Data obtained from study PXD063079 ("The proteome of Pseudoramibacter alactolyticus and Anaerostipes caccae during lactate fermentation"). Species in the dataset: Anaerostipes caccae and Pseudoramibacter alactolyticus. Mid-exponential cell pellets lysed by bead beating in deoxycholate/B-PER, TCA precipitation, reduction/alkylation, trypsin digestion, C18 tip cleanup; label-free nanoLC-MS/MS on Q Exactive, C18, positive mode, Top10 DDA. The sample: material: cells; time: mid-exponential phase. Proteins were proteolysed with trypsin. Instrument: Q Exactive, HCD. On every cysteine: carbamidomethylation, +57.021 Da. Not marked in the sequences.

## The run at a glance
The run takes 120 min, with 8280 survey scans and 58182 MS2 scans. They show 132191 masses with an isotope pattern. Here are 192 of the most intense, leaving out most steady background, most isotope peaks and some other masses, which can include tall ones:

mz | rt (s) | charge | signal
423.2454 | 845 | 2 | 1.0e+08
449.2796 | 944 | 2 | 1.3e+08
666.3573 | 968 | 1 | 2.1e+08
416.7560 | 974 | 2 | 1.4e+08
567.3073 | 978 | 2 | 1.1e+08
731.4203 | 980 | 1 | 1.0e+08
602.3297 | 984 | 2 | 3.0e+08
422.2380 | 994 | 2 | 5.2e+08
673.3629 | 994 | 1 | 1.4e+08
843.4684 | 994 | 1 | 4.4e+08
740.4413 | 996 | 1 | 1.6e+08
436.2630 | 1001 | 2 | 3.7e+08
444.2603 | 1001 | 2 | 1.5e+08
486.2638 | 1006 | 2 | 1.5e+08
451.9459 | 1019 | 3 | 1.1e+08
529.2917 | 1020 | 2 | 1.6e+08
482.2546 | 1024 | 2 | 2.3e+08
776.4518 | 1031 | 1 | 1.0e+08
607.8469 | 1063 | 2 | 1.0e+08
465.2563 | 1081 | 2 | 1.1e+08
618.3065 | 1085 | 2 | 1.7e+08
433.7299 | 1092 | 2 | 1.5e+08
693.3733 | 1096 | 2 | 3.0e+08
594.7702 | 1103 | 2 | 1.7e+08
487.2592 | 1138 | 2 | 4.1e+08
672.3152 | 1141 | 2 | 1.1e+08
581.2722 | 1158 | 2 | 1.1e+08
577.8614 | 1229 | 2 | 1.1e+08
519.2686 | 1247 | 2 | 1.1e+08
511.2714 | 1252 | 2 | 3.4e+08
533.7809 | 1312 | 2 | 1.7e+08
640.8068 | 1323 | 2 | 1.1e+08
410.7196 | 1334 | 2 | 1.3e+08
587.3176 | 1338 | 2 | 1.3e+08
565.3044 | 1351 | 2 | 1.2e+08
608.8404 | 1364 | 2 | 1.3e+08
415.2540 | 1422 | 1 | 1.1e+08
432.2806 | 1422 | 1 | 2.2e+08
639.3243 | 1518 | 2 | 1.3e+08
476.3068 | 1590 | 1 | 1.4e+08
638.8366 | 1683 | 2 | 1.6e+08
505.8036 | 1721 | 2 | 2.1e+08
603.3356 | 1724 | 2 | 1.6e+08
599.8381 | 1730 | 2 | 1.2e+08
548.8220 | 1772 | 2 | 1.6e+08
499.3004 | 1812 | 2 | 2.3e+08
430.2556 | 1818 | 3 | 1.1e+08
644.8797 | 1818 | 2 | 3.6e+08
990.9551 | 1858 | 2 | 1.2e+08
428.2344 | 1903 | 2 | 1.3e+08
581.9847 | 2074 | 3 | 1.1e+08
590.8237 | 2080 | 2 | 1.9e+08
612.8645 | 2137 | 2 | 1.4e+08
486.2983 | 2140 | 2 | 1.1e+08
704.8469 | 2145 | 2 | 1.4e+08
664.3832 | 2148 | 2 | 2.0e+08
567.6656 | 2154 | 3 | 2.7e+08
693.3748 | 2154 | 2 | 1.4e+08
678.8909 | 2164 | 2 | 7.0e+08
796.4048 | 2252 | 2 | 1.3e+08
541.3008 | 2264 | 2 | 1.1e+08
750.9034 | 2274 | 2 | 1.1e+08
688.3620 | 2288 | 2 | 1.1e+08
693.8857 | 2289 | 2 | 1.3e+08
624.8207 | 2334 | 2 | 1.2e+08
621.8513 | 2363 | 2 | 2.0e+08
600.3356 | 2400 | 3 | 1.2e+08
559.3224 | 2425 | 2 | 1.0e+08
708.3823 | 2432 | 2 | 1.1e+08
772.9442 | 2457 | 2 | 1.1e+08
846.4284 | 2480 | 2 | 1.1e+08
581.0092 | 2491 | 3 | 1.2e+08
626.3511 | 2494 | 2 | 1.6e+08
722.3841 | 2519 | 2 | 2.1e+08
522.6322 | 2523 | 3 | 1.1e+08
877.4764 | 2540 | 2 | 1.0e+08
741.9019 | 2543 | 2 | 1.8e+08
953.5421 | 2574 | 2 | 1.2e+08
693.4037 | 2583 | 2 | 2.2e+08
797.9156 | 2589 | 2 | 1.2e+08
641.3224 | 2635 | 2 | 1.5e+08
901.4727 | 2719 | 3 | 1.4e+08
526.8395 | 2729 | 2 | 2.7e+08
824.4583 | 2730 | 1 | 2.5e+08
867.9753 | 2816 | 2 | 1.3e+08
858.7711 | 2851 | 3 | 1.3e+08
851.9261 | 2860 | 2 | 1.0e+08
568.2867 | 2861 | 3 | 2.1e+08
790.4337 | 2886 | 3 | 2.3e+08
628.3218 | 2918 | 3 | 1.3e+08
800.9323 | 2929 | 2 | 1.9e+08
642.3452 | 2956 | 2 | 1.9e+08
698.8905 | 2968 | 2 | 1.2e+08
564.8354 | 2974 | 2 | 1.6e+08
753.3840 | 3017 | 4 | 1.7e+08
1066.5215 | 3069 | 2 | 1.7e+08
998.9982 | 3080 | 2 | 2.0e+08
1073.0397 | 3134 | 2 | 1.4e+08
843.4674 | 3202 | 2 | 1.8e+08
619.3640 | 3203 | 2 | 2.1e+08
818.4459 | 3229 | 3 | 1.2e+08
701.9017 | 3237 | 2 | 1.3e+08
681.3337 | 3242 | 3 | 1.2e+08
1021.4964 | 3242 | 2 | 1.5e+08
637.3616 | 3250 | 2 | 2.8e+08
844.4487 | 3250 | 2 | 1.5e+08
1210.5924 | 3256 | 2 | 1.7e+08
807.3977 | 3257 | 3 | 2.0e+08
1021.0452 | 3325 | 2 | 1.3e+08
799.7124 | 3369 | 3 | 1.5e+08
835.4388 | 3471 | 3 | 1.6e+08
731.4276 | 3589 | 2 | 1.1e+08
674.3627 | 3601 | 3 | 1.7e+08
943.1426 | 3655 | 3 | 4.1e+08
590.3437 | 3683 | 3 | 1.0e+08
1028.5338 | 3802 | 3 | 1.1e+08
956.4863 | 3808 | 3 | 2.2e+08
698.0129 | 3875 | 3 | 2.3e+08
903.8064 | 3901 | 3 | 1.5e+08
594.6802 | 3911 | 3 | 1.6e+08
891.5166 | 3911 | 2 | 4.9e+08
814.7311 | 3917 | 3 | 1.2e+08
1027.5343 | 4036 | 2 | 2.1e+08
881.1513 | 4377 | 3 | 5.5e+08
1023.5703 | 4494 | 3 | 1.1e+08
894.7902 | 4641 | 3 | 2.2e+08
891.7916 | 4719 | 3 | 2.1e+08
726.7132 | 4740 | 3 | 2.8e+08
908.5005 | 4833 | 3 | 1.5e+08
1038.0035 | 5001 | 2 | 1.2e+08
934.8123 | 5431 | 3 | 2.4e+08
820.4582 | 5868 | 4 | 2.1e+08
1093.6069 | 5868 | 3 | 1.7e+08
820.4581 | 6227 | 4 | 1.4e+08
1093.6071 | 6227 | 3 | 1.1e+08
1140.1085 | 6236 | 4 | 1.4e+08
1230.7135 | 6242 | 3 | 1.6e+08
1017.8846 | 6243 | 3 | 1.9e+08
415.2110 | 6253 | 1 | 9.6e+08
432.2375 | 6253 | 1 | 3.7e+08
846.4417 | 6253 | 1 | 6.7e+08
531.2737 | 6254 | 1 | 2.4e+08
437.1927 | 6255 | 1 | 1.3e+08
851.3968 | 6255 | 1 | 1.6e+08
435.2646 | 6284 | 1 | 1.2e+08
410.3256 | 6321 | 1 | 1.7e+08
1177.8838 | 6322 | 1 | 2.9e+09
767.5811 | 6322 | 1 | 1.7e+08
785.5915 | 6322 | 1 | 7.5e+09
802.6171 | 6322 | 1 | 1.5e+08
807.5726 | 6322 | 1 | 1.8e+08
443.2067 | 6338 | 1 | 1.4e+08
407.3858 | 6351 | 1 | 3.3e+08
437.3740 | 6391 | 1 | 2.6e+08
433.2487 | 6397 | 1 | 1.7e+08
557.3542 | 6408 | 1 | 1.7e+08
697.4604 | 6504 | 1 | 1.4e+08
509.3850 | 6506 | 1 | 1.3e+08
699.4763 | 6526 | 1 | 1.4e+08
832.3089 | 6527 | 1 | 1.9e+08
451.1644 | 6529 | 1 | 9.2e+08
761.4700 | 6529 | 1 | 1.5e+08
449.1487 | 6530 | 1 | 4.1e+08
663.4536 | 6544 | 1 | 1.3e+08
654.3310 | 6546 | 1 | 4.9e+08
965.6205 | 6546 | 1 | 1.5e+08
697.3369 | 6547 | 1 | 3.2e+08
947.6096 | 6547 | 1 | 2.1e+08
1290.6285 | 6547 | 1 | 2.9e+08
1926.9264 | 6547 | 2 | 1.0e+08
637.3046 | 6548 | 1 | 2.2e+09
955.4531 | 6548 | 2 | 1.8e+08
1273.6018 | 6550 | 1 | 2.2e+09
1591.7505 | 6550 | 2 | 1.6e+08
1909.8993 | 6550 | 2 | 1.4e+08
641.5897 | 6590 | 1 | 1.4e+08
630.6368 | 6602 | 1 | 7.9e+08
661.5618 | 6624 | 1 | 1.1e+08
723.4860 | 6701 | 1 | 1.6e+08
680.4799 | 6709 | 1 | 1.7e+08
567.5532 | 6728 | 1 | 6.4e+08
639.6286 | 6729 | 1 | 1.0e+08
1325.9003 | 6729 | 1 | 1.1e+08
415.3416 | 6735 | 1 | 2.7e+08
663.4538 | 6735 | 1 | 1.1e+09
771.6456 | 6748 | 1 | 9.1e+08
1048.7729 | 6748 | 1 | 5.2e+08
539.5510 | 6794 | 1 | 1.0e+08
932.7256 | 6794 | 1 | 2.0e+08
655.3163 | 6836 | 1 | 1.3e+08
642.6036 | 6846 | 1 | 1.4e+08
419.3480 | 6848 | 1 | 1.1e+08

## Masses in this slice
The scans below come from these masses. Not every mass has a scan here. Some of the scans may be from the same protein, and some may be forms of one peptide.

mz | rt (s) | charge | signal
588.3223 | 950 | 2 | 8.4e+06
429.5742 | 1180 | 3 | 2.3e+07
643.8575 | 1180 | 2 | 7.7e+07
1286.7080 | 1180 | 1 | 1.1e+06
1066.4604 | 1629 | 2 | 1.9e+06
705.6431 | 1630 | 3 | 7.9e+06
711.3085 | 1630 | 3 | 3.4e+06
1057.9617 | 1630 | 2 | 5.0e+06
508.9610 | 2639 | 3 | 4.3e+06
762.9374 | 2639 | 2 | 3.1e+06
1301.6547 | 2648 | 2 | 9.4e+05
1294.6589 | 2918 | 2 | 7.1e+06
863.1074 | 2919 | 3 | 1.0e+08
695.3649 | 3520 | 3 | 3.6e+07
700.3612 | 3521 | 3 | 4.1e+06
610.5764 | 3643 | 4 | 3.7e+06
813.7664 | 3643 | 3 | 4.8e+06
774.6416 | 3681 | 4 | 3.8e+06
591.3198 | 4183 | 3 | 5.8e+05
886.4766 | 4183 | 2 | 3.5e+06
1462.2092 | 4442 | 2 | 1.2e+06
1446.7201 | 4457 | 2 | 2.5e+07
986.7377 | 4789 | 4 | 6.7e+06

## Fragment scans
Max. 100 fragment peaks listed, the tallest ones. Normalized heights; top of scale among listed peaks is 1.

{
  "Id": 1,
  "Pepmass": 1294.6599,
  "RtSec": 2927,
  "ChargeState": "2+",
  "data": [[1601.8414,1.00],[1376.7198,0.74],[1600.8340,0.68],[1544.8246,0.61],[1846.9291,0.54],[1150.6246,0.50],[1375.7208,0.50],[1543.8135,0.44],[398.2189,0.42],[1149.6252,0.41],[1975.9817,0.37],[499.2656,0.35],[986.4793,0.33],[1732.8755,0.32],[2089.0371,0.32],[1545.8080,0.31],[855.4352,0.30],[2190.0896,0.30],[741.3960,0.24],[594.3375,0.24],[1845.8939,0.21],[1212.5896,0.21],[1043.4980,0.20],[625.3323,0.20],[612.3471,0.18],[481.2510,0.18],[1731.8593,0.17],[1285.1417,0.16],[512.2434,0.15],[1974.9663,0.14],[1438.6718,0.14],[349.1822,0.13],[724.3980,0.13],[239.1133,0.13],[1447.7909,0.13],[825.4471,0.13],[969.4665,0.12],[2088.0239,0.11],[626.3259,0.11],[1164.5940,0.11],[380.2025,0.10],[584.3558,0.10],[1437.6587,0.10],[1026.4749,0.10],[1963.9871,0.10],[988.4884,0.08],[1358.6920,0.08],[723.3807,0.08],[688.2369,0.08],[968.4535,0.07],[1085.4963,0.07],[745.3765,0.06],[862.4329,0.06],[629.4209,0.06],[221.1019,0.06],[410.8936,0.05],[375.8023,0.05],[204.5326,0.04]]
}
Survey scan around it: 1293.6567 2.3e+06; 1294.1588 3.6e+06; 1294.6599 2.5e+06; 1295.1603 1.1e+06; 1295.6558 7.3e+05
Fragment ions:
y_15 13C 1601.8414
y_12 13C 1376.7198
y_15 1600.8340
y_14 13C 1544.8246
y_10 13C 1150.6246
y_12 1375.7208
y_14 1543.8135
b_3 398.2189
y_10 1149.6252
y_18 13C 1975.9817
b_4 499.2656
b_8 986.4793
y_16 13C 1732.8755
y_19 13C 2089.0371
b_7 855.4352
b_6 741.3960
b_5-H2O 594.3375
y_17 1845.8939
b_9 1043.4980
y_5 625.3323
b_5 612.3471
b_4-H2O 481.2510
y_16 1731.8593
p-NH3²⁺ 1285.1417
y_4 512.2434
y_18 1974.9663
y_3 349.1822
y_6 724.3980
internal HT 239.1133
y_7 825.4471
y_19 2088.0239
b_3-H2O 380.2025
a_5 584.3558
b_9-NH3 1026.4749
y_12-NH3 1358.6920
b_6-H2O 723.3807
b_8-H2O 968.4535
internal HT-H2O 221.1019
Putative peptide: FLHTLENMGPAPEPNLTVLYSSR via the M+2 peak (almost certain)

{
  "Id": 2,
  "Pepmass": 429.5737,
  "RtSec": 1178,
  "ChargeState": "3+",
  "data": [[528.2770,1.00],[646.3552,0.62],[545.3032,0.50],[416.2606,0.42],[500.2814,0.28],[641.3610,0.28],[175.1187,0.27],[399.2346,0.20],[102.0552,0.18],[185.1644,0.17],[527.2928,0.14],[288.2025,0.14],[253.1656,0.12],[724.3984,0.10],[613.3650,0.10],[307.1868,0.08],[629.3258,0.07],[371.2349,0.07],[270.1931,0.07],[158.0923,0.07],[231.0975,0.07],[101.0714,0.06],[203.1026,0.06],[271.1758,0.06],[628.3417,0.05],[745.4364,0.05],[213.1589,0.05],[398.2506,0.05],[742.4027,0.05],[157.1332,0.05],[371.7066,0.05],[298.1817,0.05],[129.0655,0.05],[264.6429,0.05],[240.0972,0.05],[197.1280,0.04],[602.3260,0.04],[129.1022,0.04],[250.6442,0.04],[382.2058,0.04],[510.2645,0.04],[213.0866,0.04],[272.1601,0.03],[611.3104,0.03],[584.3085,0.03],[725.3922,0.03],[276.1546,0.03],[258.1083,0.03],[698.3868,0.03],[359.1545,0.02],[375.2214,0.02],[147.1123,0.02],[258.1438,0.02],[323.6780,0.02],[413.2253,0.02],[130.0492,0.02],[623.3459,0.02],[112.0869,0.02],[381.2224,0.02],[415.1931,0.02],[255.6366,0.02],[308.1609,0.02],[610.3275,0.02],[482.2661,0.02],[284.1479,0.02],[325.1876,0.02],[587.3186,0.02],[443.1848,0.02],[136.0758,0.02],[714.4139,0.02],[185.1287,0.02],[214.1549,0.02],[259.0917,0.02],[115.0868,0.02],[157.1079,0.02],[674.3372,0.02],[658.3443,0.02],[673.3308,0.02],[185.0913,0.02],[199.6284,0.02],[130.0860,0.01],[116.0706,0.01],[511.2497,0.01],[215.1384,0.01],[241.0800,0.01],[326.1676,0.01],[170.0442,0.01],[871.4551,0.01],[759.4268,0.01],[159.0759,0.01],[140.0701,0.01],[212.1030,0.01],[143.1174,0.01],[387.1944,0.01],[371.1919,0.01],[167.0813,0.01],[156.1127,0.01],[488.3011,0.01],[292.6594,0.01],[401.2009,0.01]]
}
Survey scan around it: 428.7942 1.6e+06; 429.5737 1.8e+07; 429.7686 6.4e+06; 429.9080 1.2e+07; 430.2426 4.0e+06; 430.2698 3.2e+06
Fragment ions:
b_4 528.2770
y_5 646.3552
y_4 545.3032
y_3 416.2606
a_4 500.2814
b_5 641.3610
y_1 175.1187
b_3 399.2346
E immonium 102.0552
y_4-H2O 527.2928
y_2 288.2025
b_2-NH3 253.1656
b_6-H2O 724.3984
a_5 613.3650
y_5-NH3 629.3258
a_3 371.2349
b_2 270.1931
y_1-NH3 158.0923
internal TE 231.0975
Q immonium 101.0714
internal TE-CO 203.1026
y_2-NH3 271.1758
y_5-H2O 628.3417
y_3-H2O 398.2506
b_6 742.4027
b_6²⁺ 371.7066
b_4²⁺ 264.6429
internal EQ-H2O 240.0972
internal IT-H2O 197.1280
b_3-NH3 382.2058
b_4-H2O 510.2645
internal TE-H2O 213.0866
b_6-NH3 725.3922
internal EQ 258.1083
internal TEQ 359.1545
y_5²⁺ 323.6780
b_5-H2O 623.3459
R-NH3 immonium 112.0869
b_3-H2O 381.2224
internal REE 415.1931
b_4-H2O²⁺ 255.6366
y_9²⁺ 587.3186
a_6 714.4139
internal EE 259.0917
y_1-H2O 157.1079
b_4-NH3 511.2497
internal IT 215.1384
internal EE-H2O 241.0800
b_7 871.4551
y_6 759.4268
internal EQI 371.1919
Putative peptide: LREEITEQIR (almost certain)

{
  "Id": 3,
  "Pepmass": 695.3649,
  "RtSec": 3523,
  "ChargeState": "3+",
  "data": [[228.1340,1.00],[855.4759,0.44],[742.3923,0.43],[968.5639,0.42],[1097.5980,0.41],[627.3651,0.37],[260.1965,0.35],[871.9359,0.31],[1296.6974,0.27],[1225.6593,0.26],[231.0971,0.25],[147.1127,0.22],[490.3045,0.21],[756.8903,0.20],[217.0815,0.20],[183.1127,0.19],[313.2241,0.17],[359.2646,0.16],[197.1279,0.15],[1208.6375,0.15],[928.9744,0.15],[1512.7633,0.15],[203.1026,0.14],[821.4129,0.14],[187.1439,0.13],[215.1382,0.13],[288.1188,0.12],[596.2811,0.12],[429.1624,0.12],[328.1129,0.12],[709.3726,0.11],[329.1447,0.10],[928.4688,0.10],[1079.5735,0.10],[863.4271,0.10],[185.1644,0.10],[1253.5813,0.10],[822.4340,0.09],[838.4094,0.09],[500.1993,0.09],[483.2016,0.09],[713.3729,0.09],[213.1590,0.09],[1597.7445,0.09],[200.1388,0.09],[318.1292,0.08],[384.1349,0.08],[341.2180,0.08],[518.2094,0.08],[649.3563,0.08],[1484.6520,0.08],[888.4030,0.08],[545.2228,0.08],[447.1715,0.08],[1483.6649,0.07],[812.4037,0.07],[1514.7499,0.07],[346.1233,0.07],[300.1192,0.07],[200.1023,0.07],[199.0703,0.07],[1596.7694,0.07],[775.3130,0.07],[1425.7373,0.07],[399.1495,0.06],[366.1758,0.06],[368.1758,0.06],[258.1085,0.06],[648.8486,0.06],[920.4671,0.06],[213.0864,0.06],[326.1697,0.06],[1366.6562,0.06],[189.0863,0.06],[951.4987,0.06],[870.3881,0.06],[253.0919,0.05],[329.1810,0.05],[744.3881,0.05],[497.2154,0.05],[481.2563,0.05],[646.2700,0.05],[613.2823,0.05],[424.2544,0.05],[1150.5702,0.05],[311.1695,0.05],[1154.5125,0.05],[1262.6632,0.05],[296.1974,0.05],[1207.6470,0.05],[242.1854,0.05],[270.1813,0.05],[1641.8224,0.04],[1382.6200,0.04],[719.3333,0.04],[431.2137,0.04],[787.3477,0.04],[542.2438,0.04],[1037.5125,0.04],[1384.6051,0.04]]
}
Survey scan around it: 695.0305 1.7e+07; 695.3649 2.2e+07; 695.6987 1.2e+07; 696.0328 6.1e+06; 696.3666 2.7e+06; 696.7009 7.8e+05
Fragment ions:
b_3 228.1340
y_7 855.4759
y_6 742.3923
y_8 968.5639
y_9 1097.5980
y_5 627.3651
y_2 260.1965
y_15²⁺ 871.9359
y_11 1296.6974
y_10 1225.6593
internal TE 231.0971
y_1 147.1127
y_4 490.3045
y_13²⁺ 756.8903
internal ES 217.0815
a_4 313.2241
y_3 359.2646
internal LT-H2O 197.1279
y_10-NH3 1208.6375
y_16²⁺ 13C 928.9744
y_13 1512.7633
internal TE-CO 203.1026
y_14²⁺ 821.4129
internal LT-CO 187.1439
internal LT 215.1382
internal SEA 288.1188
internal ESE-H2O 328.1129
internal EAQ 329.1447
y_16²⁺ 928.4688
y_15-NH3²⁺ 863.4271
internal VL-CO 185.1644
internal DHMV 483.2016
y_12²⁺ 713.3729
internal VL 213.1590
a_3 200.1388
internal TES 318.1292
internal DHM 384.1349
b_4 341.2180
y_11²⁺ 13C 649.3563
internal TESE 447.1715
y_14-H2O²⁺ 812.4037
internal ESE 346.1233
internal TES-H2O 300.1192
internal AQ 200.1023
internal ES-H2O 199.0703
y_12 1425.7373
internal IDH 366.1758
internal HMV 368.1758
internal QE 258.1085
y_11²⁺ 648.8486
internal TE-H2O 213.0864
internal ES-CO 189.0863
internal DH 253.0919
internal IDHM 497.2154
internal HMVL 481.2563
b_5-H2O 424.2544
y_10-H2O 1207.6470
y_2-H2O 242.1854
internal GVL 270.1813
y_14 1641.8224
internal LTES 431.2137
Putative peptide: AGVLTESEAQELIDHMVLK via the M+1 peak (almost certain)

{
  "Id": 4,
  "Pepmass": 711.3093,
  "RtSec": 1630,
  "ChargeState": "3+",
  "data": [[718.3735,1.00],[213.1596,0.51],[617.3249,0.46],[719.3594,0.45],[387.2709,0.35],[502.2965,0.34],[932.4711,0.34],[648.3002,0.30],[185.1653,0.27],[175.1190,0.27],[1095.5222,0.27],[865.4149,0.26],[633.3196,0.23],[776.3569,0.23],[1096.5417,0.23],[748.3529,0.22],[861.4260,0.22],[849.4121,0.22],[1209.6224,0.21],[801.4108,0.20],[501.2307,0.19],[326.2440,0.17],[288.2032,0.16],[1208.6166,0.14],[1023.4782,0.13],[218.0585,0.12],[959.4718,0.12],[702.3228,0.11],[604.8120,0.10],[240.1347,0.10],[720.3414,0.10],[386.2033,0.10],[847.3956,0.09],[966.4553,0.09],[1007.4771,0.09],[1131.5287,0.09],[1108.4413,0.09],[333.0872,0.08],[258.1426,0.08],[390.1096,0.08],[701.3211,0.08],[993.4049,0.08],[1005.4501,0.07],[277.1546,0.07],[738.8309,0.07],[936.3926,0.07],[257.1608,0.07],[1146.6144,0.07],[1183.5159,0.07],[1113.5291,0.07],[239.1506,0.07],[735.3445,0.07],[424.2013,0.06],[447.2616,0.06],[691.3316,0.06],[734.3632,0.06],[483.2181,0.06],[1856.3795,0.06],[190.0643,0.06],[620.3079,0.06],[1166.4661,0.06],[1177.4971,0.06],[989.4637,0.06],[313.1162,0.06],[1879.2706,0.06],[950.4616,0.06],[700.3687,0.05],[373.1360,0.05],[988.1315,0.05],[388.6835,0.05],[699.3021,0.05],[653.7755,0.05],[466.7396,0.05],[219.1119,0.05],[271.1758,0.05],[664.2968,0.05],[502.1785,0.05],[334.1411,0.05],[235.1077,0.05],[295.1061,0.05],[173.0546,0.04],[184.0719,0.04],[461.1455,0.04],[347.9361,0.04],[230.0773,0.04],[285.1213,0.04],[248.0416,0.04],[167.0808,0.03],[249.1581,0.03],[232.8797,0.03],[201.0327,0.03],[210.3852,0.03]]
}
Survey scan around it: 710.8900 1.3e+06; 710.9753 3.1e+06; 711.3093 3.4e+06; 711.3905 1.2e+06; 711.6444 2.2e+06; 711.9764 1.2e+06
Fragment ions:
y_6 718.3735
internal VI 213.1596
y_5 617.3249
y_3 387.2709
y_4 502.2965
b_5 648.3002
internal VI-CO 185.1653
y_1 175.1190
y_7 865.4149
b_7 776.3569
y_7-CH4SO 801.4108
b_4 501.2307
y_2 288.2032
y_9 1023.4782
internal GC 218.0585
b_6-H2O 13C 702.3228
b_2-NH3 240.1347
b_3 386.2033
y_7-H2O 847.3956
y_8 966.4553
y_11-CH4SO 1131.5287
b_10 1108.4413
internal CGD 333.0872
internal GCGD 390.1096
b_6-H2O 701.3211
b_9 993.4049
b_8 936.3926
b_2 257.1608
b_2-H2O 239.1506
y_7-H2O²⁺ 424.2013
b_4-H2O 483.2181
internal GC-CO 190.0643
a_5 620.3079
y_6-H2O 700.3687
internal QED 373.1360
b_7²⁺ 388.6835
internal FA 219.1119
y_2-NH3 271.1758
internal DFA 334.1411
internal GD 173.0546
internal GDG 230.0773
Putative peptide: KQEDFAGCGDGTM[+15.9949]TDDVIR via the M+1 peak (almost certain)

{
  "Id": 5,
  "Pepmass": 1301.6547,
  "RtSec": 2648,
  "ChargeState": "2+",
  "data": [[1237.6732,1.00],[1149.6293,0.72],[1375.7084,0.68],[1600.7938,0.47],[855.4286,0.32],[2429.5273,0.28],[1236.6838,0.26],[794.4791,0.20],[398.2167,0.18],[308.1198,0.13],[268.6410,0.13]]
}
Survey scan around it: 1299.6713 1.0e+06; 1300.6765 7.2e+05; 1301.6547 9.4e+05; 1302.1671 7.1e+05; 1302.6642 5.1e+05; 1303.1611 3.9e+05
Fragment ions:
y_10 1149.6293
y_12 1375.7084
b_7 855.4286
b_3 398.2167
Putative peptide: FLHTLENM[+15.9949]GPAPEPNLTVLYSSR (about even)

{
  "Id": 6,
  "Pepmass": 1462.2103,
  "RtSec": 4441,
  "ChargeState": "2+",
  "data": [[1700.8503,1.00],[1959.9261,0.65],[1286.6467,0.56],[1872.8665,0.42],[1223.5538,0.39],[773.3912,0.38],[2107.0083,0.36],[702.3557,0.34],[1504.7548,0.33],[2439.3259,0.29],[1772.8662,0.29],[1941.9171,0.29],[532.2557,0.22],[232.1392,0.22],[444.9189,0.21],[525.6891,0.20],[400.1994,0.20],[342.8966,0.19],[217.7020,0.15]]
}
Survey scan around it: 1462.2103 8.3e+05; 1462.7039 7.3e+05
Fragment ions:
y_16 1700.8503
y_19 1959.9261
y_13 1286.6467
b_11 1223.5538
y_8 773.3912
y_20 2107.0083
y_7 702.3557
y_14 1504.7548
y_19-H2O 1941.9171
y_5 532.2557
y_2 232.1392
Putative peptide: IPSYNELFSGDPVW[+31.9898]ATLEVAGLGQDGR (about even)

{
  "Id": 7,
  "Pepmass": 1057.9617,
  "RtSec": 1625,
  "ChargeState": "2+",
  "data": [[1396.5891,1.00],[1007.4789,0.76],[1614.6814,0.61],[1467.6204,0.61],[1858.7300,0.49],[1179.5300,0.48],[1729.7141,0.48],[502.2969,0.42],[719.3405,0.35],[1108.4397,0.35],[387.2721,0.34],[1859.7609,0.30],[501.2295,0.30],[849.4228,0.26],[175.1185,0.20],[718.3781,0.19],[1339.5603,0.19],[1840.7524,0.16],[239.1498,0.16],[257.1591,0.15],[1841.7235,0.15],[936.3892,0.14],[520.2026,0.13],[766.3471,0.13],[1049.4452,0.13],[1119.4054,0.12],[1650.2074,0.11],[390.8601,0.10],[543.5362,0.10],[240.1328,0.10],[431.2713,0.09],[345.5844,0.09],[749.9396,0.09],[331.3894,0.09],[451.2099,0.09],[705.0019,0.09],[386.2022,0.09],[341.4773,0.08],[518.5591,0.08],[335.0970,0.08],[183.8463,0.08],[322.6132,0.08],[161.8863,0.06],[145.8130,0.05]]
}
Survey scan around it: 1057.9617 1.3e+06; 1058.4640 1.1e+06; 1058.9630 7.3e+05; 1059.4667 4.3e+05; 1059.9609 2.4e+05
Fragment ions:
y_13 1396.5891
y_9 1007.4789
y_15 1614.6814
y_14 1467.6204
y_17 1858.7300
y_11 1179.5300
y_16 1729.7141
y_4 502.2969
b_6 719.3405
b_10 1108.4397
y_3 387.2721
b_4 501.2295
y_7 849.4228
y_1 175.1185
y_6 718.3781
y_12 1339.5603
y_17-H2O 1840.7524
b_2-H2O 239.1498
b_2 257.1591
y_17-NH3 1841.7235
b_8 936.3892
internal QEDF 520.2026
p-NH3²⁺ 1049.4452
b_2-NH3 240.1328
b_3 386.2022
Putative peptide: KQEDFAGCGDGTMTDDVIR (almost certain)

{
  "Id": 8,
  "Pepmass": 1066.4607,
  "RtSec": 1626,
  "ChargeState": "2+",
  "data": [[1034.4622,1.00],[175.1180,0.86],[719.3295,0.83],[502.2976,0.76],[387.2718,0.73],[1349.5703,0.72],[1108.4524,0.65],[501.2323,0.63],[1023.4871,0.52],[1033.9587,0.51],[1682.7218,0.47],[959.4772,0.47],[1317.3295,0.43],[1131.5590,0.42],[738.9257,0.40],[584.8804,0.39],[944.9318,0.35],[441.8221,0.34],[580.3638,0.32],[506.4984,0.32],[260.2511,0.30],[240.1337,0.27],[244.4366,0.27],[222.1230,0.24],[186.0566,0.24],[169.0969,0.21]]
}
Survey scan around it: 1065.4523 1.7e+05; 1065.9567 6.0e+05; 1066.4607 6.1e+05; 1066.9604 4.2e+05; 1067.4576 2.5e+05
Fragment ions:
p-CH4SO²⁺ 13C 1034.4622
y_1 175.1180
b_6 719.3295
y_4 502.2976
y_3 387.2718
b_10 1108.4524
b_4 501.2323
y_9 1023.4871
p-CH4SO²⁺ 1033.9587
y_9-CH4SO 959.4772
b_2-NH3 240.1337
Putative peptide: KQEDFAGCGDGTM[+15.9949]TDDVIR via the M+1 peak (highly likely)

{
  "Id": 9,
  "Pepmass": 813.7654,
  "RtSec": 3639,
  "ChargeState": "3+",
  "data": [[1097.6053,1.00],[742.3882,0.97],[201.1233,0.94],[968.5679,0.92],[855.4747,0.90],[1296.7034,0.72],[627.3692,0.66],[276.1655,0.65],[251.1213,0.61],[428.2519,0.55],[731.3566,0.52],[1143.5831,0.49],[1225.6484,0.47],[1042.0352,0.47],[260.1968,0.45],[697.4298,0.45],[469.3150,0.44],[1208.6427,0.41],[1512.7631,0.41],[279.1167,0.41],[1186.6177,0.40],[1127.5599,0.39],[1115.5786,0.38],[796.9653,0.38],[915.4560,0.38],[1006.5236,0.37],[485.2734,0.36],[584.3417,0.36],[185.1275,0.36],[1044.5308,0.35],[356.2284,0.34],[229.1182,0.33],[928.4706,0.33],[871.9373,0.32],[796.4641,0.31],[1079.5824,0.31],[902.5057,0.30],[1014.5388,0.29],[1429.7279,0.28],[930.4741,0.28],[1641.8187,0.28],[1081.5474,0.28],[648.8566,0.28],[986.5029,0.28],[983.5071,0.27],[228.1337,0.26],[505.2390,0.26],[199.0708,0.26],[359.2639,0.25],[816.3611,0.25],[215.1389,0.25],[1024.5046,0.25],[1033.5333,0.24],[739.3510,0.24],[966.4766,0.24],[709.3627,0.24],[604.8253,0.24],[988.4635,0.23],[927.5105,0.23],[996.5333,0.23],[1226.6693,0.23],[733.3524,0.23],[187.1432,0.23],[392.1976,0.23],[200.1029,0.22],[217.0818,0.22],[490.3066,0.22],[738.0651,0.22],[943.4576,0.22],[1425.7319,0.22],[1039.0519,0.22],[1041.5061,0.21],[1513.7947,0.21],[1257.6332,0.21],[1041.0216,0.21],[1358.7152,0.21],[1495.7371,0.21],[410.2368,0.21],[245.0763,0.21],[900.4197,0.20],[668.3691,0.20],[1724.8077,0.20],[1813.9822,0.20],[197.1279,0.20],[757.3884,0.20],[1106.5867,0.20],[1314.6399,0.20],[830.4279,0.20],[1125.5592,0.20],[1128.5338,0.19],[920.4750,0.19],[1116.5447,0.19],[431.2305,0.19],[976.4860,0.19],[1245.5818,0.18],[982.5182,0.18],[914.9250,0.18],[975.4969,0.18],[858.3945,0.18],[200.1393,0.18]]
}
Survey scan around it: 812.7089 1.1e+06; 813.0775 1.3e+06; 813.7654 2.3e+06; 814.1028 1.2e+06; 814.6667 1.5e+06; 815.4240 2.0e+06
Fragment ions:
y_9 1097.6053
y_6 742.3882
a_2 201.1233
y_8 968.5679
y_7 855.4747
y_11 1296.7034
y_5 627.3692
b_4 428.2519
b_11 1143.5831
y_10 1225.6484
y_19²⁺ 1042.0352
y_2 260.1968
b_7 697.4298
y_10-NH3 1208.6427
y_13 1512.7631
y_18²⁺ 1006.5236
b_5 485.2734
b_6 584.3417
internal KAGV 356.2284
b_2 229.1182
y_16²⁺ 928.4706
y_15²⁺ 871.9373
y_9-H2O 1079.5824
b_10 1014.5388
y_14 1641.8187
b_20-H2O²⁺ 1081.5474
y_11²⁺ 648.8566
internal AGV 228.1337
internal ES-H2O 199.0708
y_3 359.2639
internal LT 215.1389
y_19-NH3²⁺ 1033.5333
b_18-H2O²⁺ 966.4766
y_10-NH3²⁺ 604.8253
b_9 927.5105
b_10-H2O 996.5333
internal LT-CO 187.1432
internal AQ 200.1029
internal ES 217.0818
y_4 490.3066
y_12 1425.7319
b_19²⁺ 1041.0216
y_13-NH3 1495.7371
b_4-H2O 410.2368
internal LT-H2O 197.1279
b_11-H2O 1125.5592
b_18²⁺ 975.4969
internal KA 200.1393
Putative peptide: DIKAGVLTESEAQELIDHMVLK (almost certain)

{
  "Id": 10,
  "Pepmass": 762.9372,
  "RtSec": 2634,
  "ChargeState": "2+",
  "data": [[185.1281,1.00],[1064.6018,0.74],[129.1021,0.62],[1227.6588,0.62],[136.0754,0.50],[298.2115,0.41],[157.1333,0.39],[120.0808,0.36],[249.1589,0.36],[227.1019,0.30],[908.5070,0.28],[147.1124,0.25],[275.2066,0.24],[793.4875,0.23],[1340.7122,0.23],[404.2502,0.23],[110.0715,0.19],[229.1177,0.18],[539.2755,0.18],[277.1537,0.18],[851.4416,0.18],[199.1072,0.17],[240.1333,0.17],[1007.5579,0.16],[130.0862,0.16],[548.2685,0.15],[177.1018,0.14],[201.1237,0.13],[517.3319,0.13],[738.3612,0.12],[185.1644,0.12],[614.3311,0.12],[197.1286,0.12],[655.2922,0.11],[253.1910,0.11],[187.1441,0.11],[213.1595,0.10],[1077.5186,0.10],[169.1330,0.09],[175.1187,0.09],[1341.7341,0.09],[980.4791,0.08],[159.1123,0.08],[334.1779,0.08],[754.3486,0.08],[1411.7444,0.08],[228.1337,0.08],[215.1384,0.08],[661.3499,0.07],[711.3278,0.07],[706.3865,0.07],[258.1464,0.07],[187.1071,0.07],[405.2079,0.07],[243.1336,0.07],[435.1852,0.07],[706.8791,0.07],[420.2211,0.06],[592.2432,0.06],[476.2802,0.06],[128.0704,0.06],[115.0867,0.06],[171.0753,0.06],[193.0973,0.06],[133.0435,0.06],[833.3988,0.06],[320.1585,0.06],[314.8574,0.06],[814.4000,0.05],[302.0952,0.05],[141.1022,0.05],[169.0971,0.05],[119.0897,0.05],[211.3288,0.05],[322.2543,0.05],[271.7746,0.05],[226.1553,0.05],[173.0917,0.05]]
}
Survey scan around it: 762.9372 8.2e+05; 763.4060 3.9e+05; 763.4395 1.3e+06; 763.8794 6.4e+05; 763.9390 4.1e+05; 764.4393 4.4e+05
Fragment ions:
b_2 185.1281
y_9 1064.6018
y_1-H2O 129.1021
y_10 1227.6588
Y immonium 136.0754
b_3 298.2115
a_2 157.1333
internal LY-CO 249.1589
y_7 908.5070
y_1 147.1124
y_2 275.2066
y_6 793.4875
y_3 404.2502
internal LY 277.1537
internal EK-H2O 240.1333
y_1-NH3 130.0862
y_4 517.3319
y_10²⁺ 614.3311
internal LYG 334.1779
internal IE-CO 215.1384
y_12²⁺ 706.3865
internal EK 258.1464
internal IE 243.1336
internal YGVD 435.1852
internal YGV 320.1585
Putative peptide: IALYGVDYLIEKK (almost certain)

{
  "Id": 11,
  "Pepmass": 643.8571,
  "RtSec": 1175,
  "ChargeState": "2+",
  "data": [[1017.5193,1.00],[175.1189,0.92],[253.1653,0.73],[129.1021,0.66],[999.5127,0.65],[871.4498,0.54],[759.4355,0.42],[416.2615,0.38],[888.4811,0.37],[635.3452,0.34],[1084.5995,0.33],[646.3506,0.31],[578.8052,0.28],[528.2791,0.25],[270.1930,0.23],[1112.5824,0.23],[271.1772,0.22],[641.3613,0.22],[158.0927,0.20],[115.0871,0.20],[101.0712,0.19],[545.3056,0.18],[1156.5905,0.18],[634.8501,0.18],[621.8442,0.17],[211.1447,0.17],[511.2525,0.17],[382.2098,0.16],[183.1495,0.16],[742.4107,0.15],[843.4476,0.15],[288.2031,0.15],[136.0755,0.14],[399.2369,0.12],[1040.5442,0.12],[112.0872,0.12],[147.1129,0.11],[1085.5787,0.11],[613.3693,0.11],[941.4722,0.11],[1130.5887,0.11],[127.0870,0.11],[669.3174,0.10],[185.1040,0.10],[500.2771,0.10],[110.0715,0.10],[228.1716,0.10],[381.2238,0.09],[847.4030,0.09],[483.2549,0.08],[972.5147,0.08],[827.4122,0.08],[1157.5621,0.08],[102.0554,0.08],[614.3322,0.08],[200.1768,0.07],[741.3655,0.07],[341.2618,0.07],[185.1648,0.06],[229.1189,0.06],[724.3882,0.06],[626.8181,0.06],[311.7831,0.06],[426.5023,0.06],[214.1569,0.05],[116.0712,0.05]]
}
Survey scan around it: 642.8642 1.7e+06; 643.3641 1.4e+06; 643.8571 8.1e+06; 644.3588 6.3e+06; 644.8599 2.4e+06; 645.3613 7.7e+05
The same neutral mass as scan 2, in a different charge state and at about the same time. Recurring here: scan 2's b_6, b_7, y_1, y_2, y_3, y_4, y_5 and y_6.
Fragment ions:
y_8 1017.5193
y_1 175.1189
b_2-NH3 253.1653
b_8 999.5127
b_7 871.4498
y_6 759.4355
y_3 416.2615
y_7 888.4811
p-NH3²⁺ 635.3452
a_9 1084.5995
y_5 646.3506
y_9-NH3²⁺ 578.8052
b_4 528.2791
b_2 270.1930
b_9 1112.5824
y_2-NH3 271.1772
b_5 641.3613
y_1-NH3 158.0927
Q immonium 101.0712
y_4 545.3056
y_9-NH3 1156.5905
p-H2O²⁺ 634.8501
b_4-NH3 511.2525
b_3-NH3 382.2098
b_6 742.4107
y_2 288.2031
b_3 399.2369
R-NH3 immonium 112.0872
a_5 613.3693
b_3-H2O 381.2238
E immonium 102.0554
Putative peptide: LREEITEQIR (almost certain)

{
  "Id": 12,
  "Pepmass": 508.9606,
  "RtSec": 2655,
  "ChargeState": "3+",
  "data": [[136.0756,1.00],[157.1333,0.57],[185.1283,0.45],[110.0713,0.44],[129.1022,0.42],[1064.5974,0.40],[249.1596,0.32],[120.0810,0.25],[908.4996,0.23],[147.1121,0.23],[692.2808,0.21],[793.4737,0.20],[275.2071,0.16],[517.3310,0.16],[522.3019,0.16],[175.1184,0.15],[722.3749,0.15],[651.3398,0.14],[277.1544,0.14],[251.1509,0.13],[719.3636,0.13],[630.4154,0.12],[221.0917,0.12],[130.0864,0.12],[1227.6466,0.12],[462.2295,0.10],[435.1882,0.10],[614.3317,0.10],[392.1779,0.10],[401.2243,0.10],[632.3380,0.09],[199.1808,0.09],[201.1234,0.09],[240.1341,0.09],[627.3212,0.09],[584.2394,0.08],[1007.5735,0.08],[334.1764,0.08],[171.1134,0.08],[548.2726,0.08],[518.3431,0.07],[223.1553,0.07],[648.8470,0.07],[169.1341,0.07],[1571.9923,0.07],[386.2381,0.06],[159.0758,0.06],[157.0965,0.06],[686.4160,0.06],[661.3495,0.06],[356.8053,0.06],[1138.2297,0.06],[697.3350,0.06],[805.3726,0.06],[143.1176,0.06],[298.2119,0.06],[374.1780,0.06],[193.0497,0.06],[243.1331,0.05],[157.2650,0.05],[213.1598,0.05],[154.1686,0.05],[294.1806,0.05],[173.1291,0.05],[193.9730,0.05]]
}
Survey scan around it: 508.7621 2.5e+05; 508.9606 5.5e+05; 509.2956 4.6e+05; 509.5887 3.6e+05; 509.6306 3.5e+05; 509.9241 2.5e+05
The same neutral mass as scan 10, in a different charge state and at about the same time. Recurring here: scan 10's y_1, y_2, y_4, y_6, y_7, y_9, y_10 and y_10²⁺.
Fragment ions:
Y immonium 136.0756
a_2 157.1333
b_2 185.1283
y_1-H2O 129.1022
y_9 1064.5974
internal LY-CO 249.1596
y_7 908.4996
y_1 147.1121
y_6 793.4737
y_2 275.2071
y_4 517.3310
internal LY 277.1544
y_5 630.4154
internal YG 221.0917
y_1-NH3 130.0864
y_10 1227.6466
internal YGVD 435.1882
y_10²⁺ 614.3317
internal DYL 392.1779
y_8 1007.5735
internal LYG 334.1764
y_3-H2O 386.2381
internal GV 157.0965
b_3 298.2119
internal IE 243.1331
Putative peptide: IALYGVDYLIEKK (almost certain)
Probable second peptide in the scan: KEGFDDIAESFIR/3 at m/z 509.59, with y_1 175.1184, b_4 462.2295, y_4 522.3019, y_5 651.3398, b_6 692.2808, y_6 722.3749, b_7 805.3726

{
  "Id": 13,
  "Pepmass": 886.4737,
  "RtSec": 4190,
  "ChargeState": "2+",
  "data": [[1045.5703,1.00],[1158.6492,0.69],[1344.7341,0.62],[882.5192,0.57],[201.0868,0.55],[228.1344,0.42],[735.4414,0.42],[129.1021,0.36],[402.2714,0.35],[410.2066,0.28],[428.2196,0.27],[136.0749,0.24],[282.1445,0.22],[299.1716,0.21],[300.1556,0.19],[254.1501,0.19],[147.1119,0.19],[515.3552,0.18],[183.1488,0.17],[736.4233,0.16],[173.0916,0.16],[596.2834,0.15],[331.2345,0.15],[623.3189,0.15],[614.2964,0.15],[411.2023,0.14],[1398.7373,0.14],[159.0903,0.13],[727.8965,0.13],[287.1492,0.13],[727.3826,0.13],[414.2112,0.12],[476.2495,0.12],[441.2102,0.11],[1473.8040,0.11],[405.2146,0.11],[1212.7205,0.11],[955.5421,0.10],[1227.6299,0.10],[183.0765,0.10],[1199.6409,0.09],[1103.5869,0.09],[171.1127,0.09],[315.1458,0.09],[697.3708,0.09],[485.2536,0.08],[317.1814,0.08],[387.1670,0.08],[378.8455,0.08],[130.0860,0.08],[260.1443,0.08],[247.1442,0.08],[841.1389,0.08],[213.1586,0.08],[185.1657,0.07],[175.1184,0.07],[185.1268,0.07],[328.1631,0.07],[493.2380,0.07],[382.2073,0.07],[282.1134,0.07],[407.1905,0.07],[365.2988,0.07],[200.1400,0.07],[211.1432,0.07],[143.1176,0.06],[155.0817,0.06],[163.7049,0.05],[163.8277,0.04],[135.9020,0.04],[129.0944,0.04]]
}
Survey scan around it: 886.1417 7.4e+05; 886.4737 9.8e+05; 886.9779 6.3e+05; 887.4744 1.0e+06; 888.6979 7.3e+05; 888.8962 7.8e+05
Fragment ions:
y_9 1045.5703
y_10 1158.6492
y_11 1344.7341
y_8 882.5192
b_2 201.0868
internal VQ 228.1344
y_7 735.4414
y_1-H2O 129.1021
y_4 402.2714
b_4-H2O 410.2066
b_4 428.2196
Y immonium 136.0749
b_3-H2O 282.1445
internal AVQ 299.1716
b_3 300.1556
y_1 147.1119
y_5 515.3552
a_2 173.0916
b_5-H2O 596.2834
y_3 331.2345
b_5 614.2964
W immonium 159.0903
internal QW-CO 287.1492
b_6 727.3826
internal VQW 414.2112
internal GYLA 405.2146
b_2-H2O 183.0765
internal AV 171.1127
internal QW 315.1458
internal AVQW 485.2536
y_1-NH3 130.0860
internal LA 185.1268
internal VQ-CO 200.1400
internal AV-CO 143.1176
Putative peptide: EAVQWLYFGYLAAIK (almost certain)

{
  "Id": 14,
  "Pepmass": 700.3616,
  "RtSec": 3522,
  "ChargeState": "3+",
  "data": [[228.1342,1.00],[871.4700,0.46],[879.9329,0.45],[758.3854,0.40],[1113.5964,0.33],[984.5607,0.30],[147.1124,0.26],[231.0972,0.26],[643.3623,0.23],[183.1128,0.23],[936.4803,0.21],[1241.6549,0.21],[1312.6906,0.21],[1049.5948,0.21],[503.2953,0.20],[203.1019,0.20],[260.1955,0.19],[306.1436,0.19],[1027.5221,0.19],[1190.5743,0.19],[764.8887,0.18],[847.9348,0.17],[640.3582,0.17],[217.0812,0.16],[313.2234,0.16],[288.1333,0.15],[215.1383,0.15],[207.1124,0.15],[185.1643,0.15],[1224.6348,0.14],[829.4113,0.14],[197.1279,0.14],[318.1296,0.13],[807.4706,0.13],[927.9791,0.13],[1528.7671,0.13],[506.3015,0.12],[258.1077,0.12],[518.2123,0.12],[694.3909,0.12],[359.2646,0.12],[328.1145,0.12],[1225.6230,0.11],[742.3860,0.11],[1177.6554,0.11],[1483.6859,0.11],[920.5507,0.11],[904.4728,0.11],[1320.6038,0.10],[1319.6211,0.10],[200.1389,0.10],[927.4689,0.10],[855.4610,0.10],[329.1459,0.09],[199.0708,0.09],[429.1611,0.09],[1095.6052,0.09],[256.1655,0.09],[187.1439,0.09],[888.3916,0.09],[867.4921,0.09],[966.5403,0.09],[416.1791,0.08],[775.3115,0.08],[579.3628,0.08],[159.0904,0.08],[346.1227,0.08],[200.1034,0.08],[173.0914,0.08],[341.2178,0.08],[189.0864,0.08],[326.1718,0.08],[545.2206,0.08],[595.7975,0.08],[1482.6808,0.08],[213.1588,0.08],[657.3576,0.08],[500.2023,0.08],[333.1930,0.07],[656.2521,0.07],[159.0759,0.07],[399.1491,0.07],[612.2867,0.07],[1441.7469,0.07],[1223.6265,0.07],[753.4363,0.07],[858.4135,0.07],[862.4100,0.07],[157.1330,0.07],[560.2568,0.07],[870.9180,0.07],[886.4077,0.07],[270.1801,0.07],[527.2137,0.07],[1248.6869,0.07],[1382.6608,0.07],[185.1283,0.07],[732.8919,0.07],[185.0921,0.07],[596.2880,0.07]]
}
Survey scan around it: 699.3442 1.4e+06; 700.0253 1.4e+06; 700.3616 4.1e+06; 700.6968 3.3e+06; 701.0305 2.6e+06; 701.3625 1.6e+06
Compared with scan 9, the neutral mass is about 340.21 Da lighter. The peaks in common include scan 9's y_2 and y_3. Shifted by that mass, divided by the ion's charge: scan 9's b_19²⁺ to 870.9180 (b_16²⁺ here).
Fragment ions:
b_3 228.1342
y_7 871.4700
y_15²⁺ 879.9329
y_6 758.3854
y_9 1113.5964
y_8 984.5607
y_1 147.1124
internal TE 231.0972
y_5 643.3623
y_16²⁺ 936.4803
y_10 1241.6549
y_11 1312.6906
y_9-CH4SO 1049.5948
internal TE-CO 203.1019
y_2 260.1955
y_13²⁺ 764.8887
y_15-CH4SO²⁺ 847.9348
internal ES 217.0812
a_4 313.2234
internal LT 215.1383
internal VL-CO 185.1643
y_10-NH3 1224.6348
y_14²⁺ 829.4113
internal LT-H2O 197.1279
internal TES 318.1296
y_7-CH4SO 807.4706
y_13 1528.7671
y_4 506.3015
internal QE 258.1077
y_6-CH4SO 694.3909
y_3 359.2646
internal ESE-H2O 328.1145
y_10-CH4SO 1177.6554
y_8-CH4SO 920.5507
y_16-CH4SO²⁺ 904.4728
a_3 200.1389
y_16-H2O²⁺ 927.4689
internal EAQ 329.1459
internal ES-H2O 199.0708
internal LT-CO 187.1439
y_8-H2O 966.5403
internal SEAQ 416.1791
y_5-CH4SO 579.3628
internal ESE 346.1227
internal AQ 200.1034
b_4 341.2178
internal ES-CO 189.0864
internal VL 213.1588
y_12 1441.7469
b_9 858.4135
b_16²⁺ 870.9180
internal GVL 270.1801
y_11-CH4SO 1248.6869
y_13-CH4SO²⁺ 732.8919
Putative peptide: AGVLTESEAQELIDHM[+15.9949]VLK (almost certain)

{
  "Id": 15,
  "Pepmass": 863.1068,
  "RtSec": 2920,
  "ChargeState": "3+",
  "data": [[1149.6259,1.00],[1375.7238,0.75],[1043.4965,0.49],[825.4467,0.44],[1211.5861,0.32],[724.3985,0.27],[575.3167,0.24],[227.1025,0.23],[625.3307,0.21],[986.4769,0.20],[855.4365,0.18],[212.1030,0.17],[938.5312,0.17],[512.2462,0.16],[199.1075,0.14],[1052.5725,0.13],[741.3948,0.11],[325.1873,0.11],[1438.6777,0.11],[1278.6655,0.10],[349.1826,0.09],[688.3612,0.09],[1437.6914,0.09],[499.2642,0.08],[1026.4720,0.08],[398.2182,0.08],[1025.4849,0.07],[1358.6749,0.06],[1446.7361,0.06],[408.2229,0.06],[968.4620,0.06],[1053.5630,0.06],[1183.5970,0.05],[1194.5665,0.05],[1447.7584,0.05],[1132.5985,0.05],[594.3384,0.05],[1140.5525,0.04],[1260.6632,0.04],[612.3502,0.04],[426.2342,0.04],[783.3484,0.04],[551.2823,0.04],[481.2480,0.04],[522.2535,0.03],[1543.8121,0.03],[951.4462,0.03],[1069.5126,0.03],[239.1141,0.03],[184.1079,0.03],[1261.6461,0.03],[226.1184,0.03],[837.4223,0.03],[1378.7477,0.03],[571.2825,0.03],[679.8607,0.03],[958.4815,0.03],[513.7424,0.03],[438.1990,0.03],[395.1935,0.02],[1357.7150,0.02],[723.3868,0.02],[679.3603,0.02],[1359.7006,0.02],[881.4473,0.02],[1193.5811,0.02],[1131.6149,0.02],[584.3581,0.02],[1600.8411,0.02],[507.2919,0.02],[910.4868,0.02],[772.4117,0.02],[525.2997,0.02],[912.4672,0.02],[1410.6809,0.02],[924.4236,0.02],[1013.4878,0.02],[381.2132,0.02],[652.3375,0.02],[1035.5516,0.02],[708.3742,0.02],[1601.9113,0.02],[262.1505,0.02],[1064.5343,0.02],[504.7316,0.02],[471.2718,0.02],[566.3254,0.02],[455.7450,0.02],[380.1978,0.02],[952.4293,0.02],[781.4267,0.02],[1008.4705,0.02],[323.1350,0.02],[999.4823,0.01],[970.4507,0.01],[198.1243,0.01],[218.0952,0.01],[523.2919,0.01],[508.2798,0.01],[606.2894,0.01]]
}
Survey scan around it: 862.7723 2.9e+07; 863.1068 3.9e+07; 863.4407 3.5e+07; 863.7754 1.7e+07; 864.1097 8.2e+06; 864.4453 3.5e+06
Fragment ions:
y_10 1149.6259
y_12 1375.7238
b_9 1043.4965
y_7 825.4467
b_11 1211.5861
y_6 724.3985
y_10²⁺ 575.3167
internal PE 227.1025
y_5 625.3307
b_8 986.4769
b_7 855.4365
internal PN 212.1030
y_8 938.5312
y_4 512.2462
internal PE-CO 199.1075
y_9 1052.5725
b_6 741.3948
internal PNL 325.1873
y_11 1278.6655
y_3 349.1826
y_12²⁺ 688.3612
b_13 1437.6914
b_4 499.2642
b_9-NH3 1026.4720
b_3 398.2182
b_9-H2O 1025.4849
b_8-H2O 968.4620
a_11 1183.5970
b_11-NH3 1194.5665
y_10-NH3 1132.5985
b_5-H2O 594.3384
b_10 1140.5525
y_11-H2O 1260.6632
b_5 612.3502
internal PNLT 426.2342
internal PEPNL 551.2823
b_9²⁺ 522.2535
y_14 1543.8121
internal HT 239.1141
internal PN-CO 184.1079
y_11-NH3 1261.6461
internal GPA 226.1184
b_7-H2O 837.4223
y_12-H2O²⁺ 13C 679.8607
a_8 958.4815
b_9-NH3²⁺ 513.7424
internal PEPN 438.1990
internal PAPE 395.1935
y_12-H2O 1357.7150
b_6-H2O 723.3868
y_12-H2O²⁺ 679.3603
b_11-H2O 1193.5811
y_10-H2O 1131.6149
a_5 584.3581
y_15 1600.8411
y_14²⁺ 772.4117
internal PNLTV 525.2997
y_9-NH3 1035.5516
y_2 262.1505
a_4 471.2718
internal PAPEPN 606.2894
Putative peptide: FLHTLENMGPAPEPNLTVLYSSR via the M+1 peak (almost certain)

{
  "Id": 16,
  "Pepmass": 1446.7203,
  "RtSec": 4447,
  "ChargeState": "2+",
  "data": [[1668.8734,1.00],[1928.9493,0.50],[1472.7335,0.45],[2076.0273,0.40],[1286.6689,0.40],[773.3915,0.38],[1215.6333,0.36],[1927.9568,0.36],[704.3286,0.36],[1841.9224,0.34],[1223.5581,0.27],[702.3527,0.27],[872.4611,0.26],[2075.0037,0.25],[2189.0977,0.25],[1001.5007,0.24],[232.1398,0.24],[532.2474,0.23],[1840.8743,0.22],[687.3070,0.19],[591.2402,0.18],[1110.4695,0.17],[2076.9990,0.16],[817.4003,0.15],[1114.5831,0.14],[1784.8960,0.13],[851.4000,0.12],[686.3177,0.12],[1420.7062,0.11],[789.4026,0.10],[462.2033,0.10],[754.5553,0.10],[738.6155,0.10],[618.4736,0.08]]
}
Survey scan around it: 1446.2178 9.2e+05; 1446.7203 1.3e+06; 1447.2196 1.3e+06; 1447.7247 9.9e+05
Fragment ions:
y_16 1668.8734
y_19 13C 1928.9493
y_14 1472.7335
y_13 1286.6689
y_8 773.3915
y_12 1215.6333
y_19 1927.9568
b_6 704.3286
b_11 1223.5581
y_7 702.3527
y_9 872.4611
y_20 2075.0037
y_10 1001.5007
y_2 232.1398
y_5 532.2474
b_6-NH3 687.3070
internal PSYNE 591.2402
b_7 817.4003
y_11 1114.5831
b_6-H2O 686.3177
Putative peptide: IPSYNELFSGDPVWATLEVAGLGQDGR via the M+1 peak (almost certain)

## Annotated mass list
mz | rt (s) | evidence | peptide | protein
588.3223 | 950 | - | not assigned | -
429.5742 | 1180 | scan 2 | LREEITEQIR | pflB
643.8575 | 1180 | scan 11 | LREEITEQIR | pflB
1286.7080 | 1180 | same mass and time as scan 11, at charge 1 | LREEITEQIR | pflB
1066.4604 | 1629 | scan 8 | KQEDFAGCGDGTM[+15.9949]TDDVIR via the M+1 peak | pflB
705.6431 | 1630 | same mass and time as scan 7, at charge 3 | KQEDFAGCGDGTMTDDVIR | pflB
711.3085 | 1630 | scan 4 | KQEDFAGCGDGTM[+15.9949]TDDVIR via the M+1 peak | pflB
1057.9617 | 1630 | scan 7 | KQEDFAGCGDGTMTDDVIR | pflB
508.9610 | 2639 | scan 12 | IALYGVDYLIEKK | pflB
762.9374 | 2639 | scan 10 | IALYGVDYLIEKK | pflB
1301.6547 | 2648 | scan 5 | FLHTLENM[+15.9949]GPAPEPNLTVLYSSR (uncertain) | pflB, if the peptide is right
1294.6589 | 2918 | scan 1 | FLHTLENMGPAPEPNLTVLYSSR via the M+2 peak | pflB
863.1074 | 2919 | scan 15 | FLHTLENMGPAPEPNLTVLYSSR via the M+1 peak | pflB
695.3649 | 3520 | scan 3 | AGVLTESEAQELIDHMVLK via the M+1 peak | pflB
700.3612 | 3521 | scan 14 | AGVLTESEAQELIDHM[+15.9949]VLK | pflB
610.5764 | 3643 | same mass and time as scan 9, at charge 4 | DIKAGVLTESEAQELIDHMVLK | pflB
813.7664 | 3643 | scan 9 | DIKAGVLTESEAQELIDHMVLK | pflB
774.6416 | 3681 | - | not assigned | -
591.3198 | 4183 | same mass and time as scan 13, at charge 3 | EAVQWLYFGYLAAIK | pflB
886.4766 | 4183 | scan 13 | EAVQWLYFGYLAAIK | pflB
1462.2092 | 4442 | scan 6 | IPSYNELFSGDPVW[+31.9898]ATLEVAGLGQDGR (only a guess) | pflB, if the peptide is right
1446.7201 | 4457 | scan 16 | IPSYNELFSGDPVWATLEVAGLGQDGR via the M+1 peak | pflB
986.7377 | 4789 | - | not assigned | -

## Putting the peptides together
- Scans 1, 2, 3, 4, 7, 8, 9, 10, 11, 12, 13, 14, 15 and 16: 8 peptides of Formate acetyltransferase (pflB, E6MHQ6). These scans cover residues 181-221, 246-260, 283-304, 313-339 and 349-371 of its 748 residues. Scans 5 and 6 may belong here too.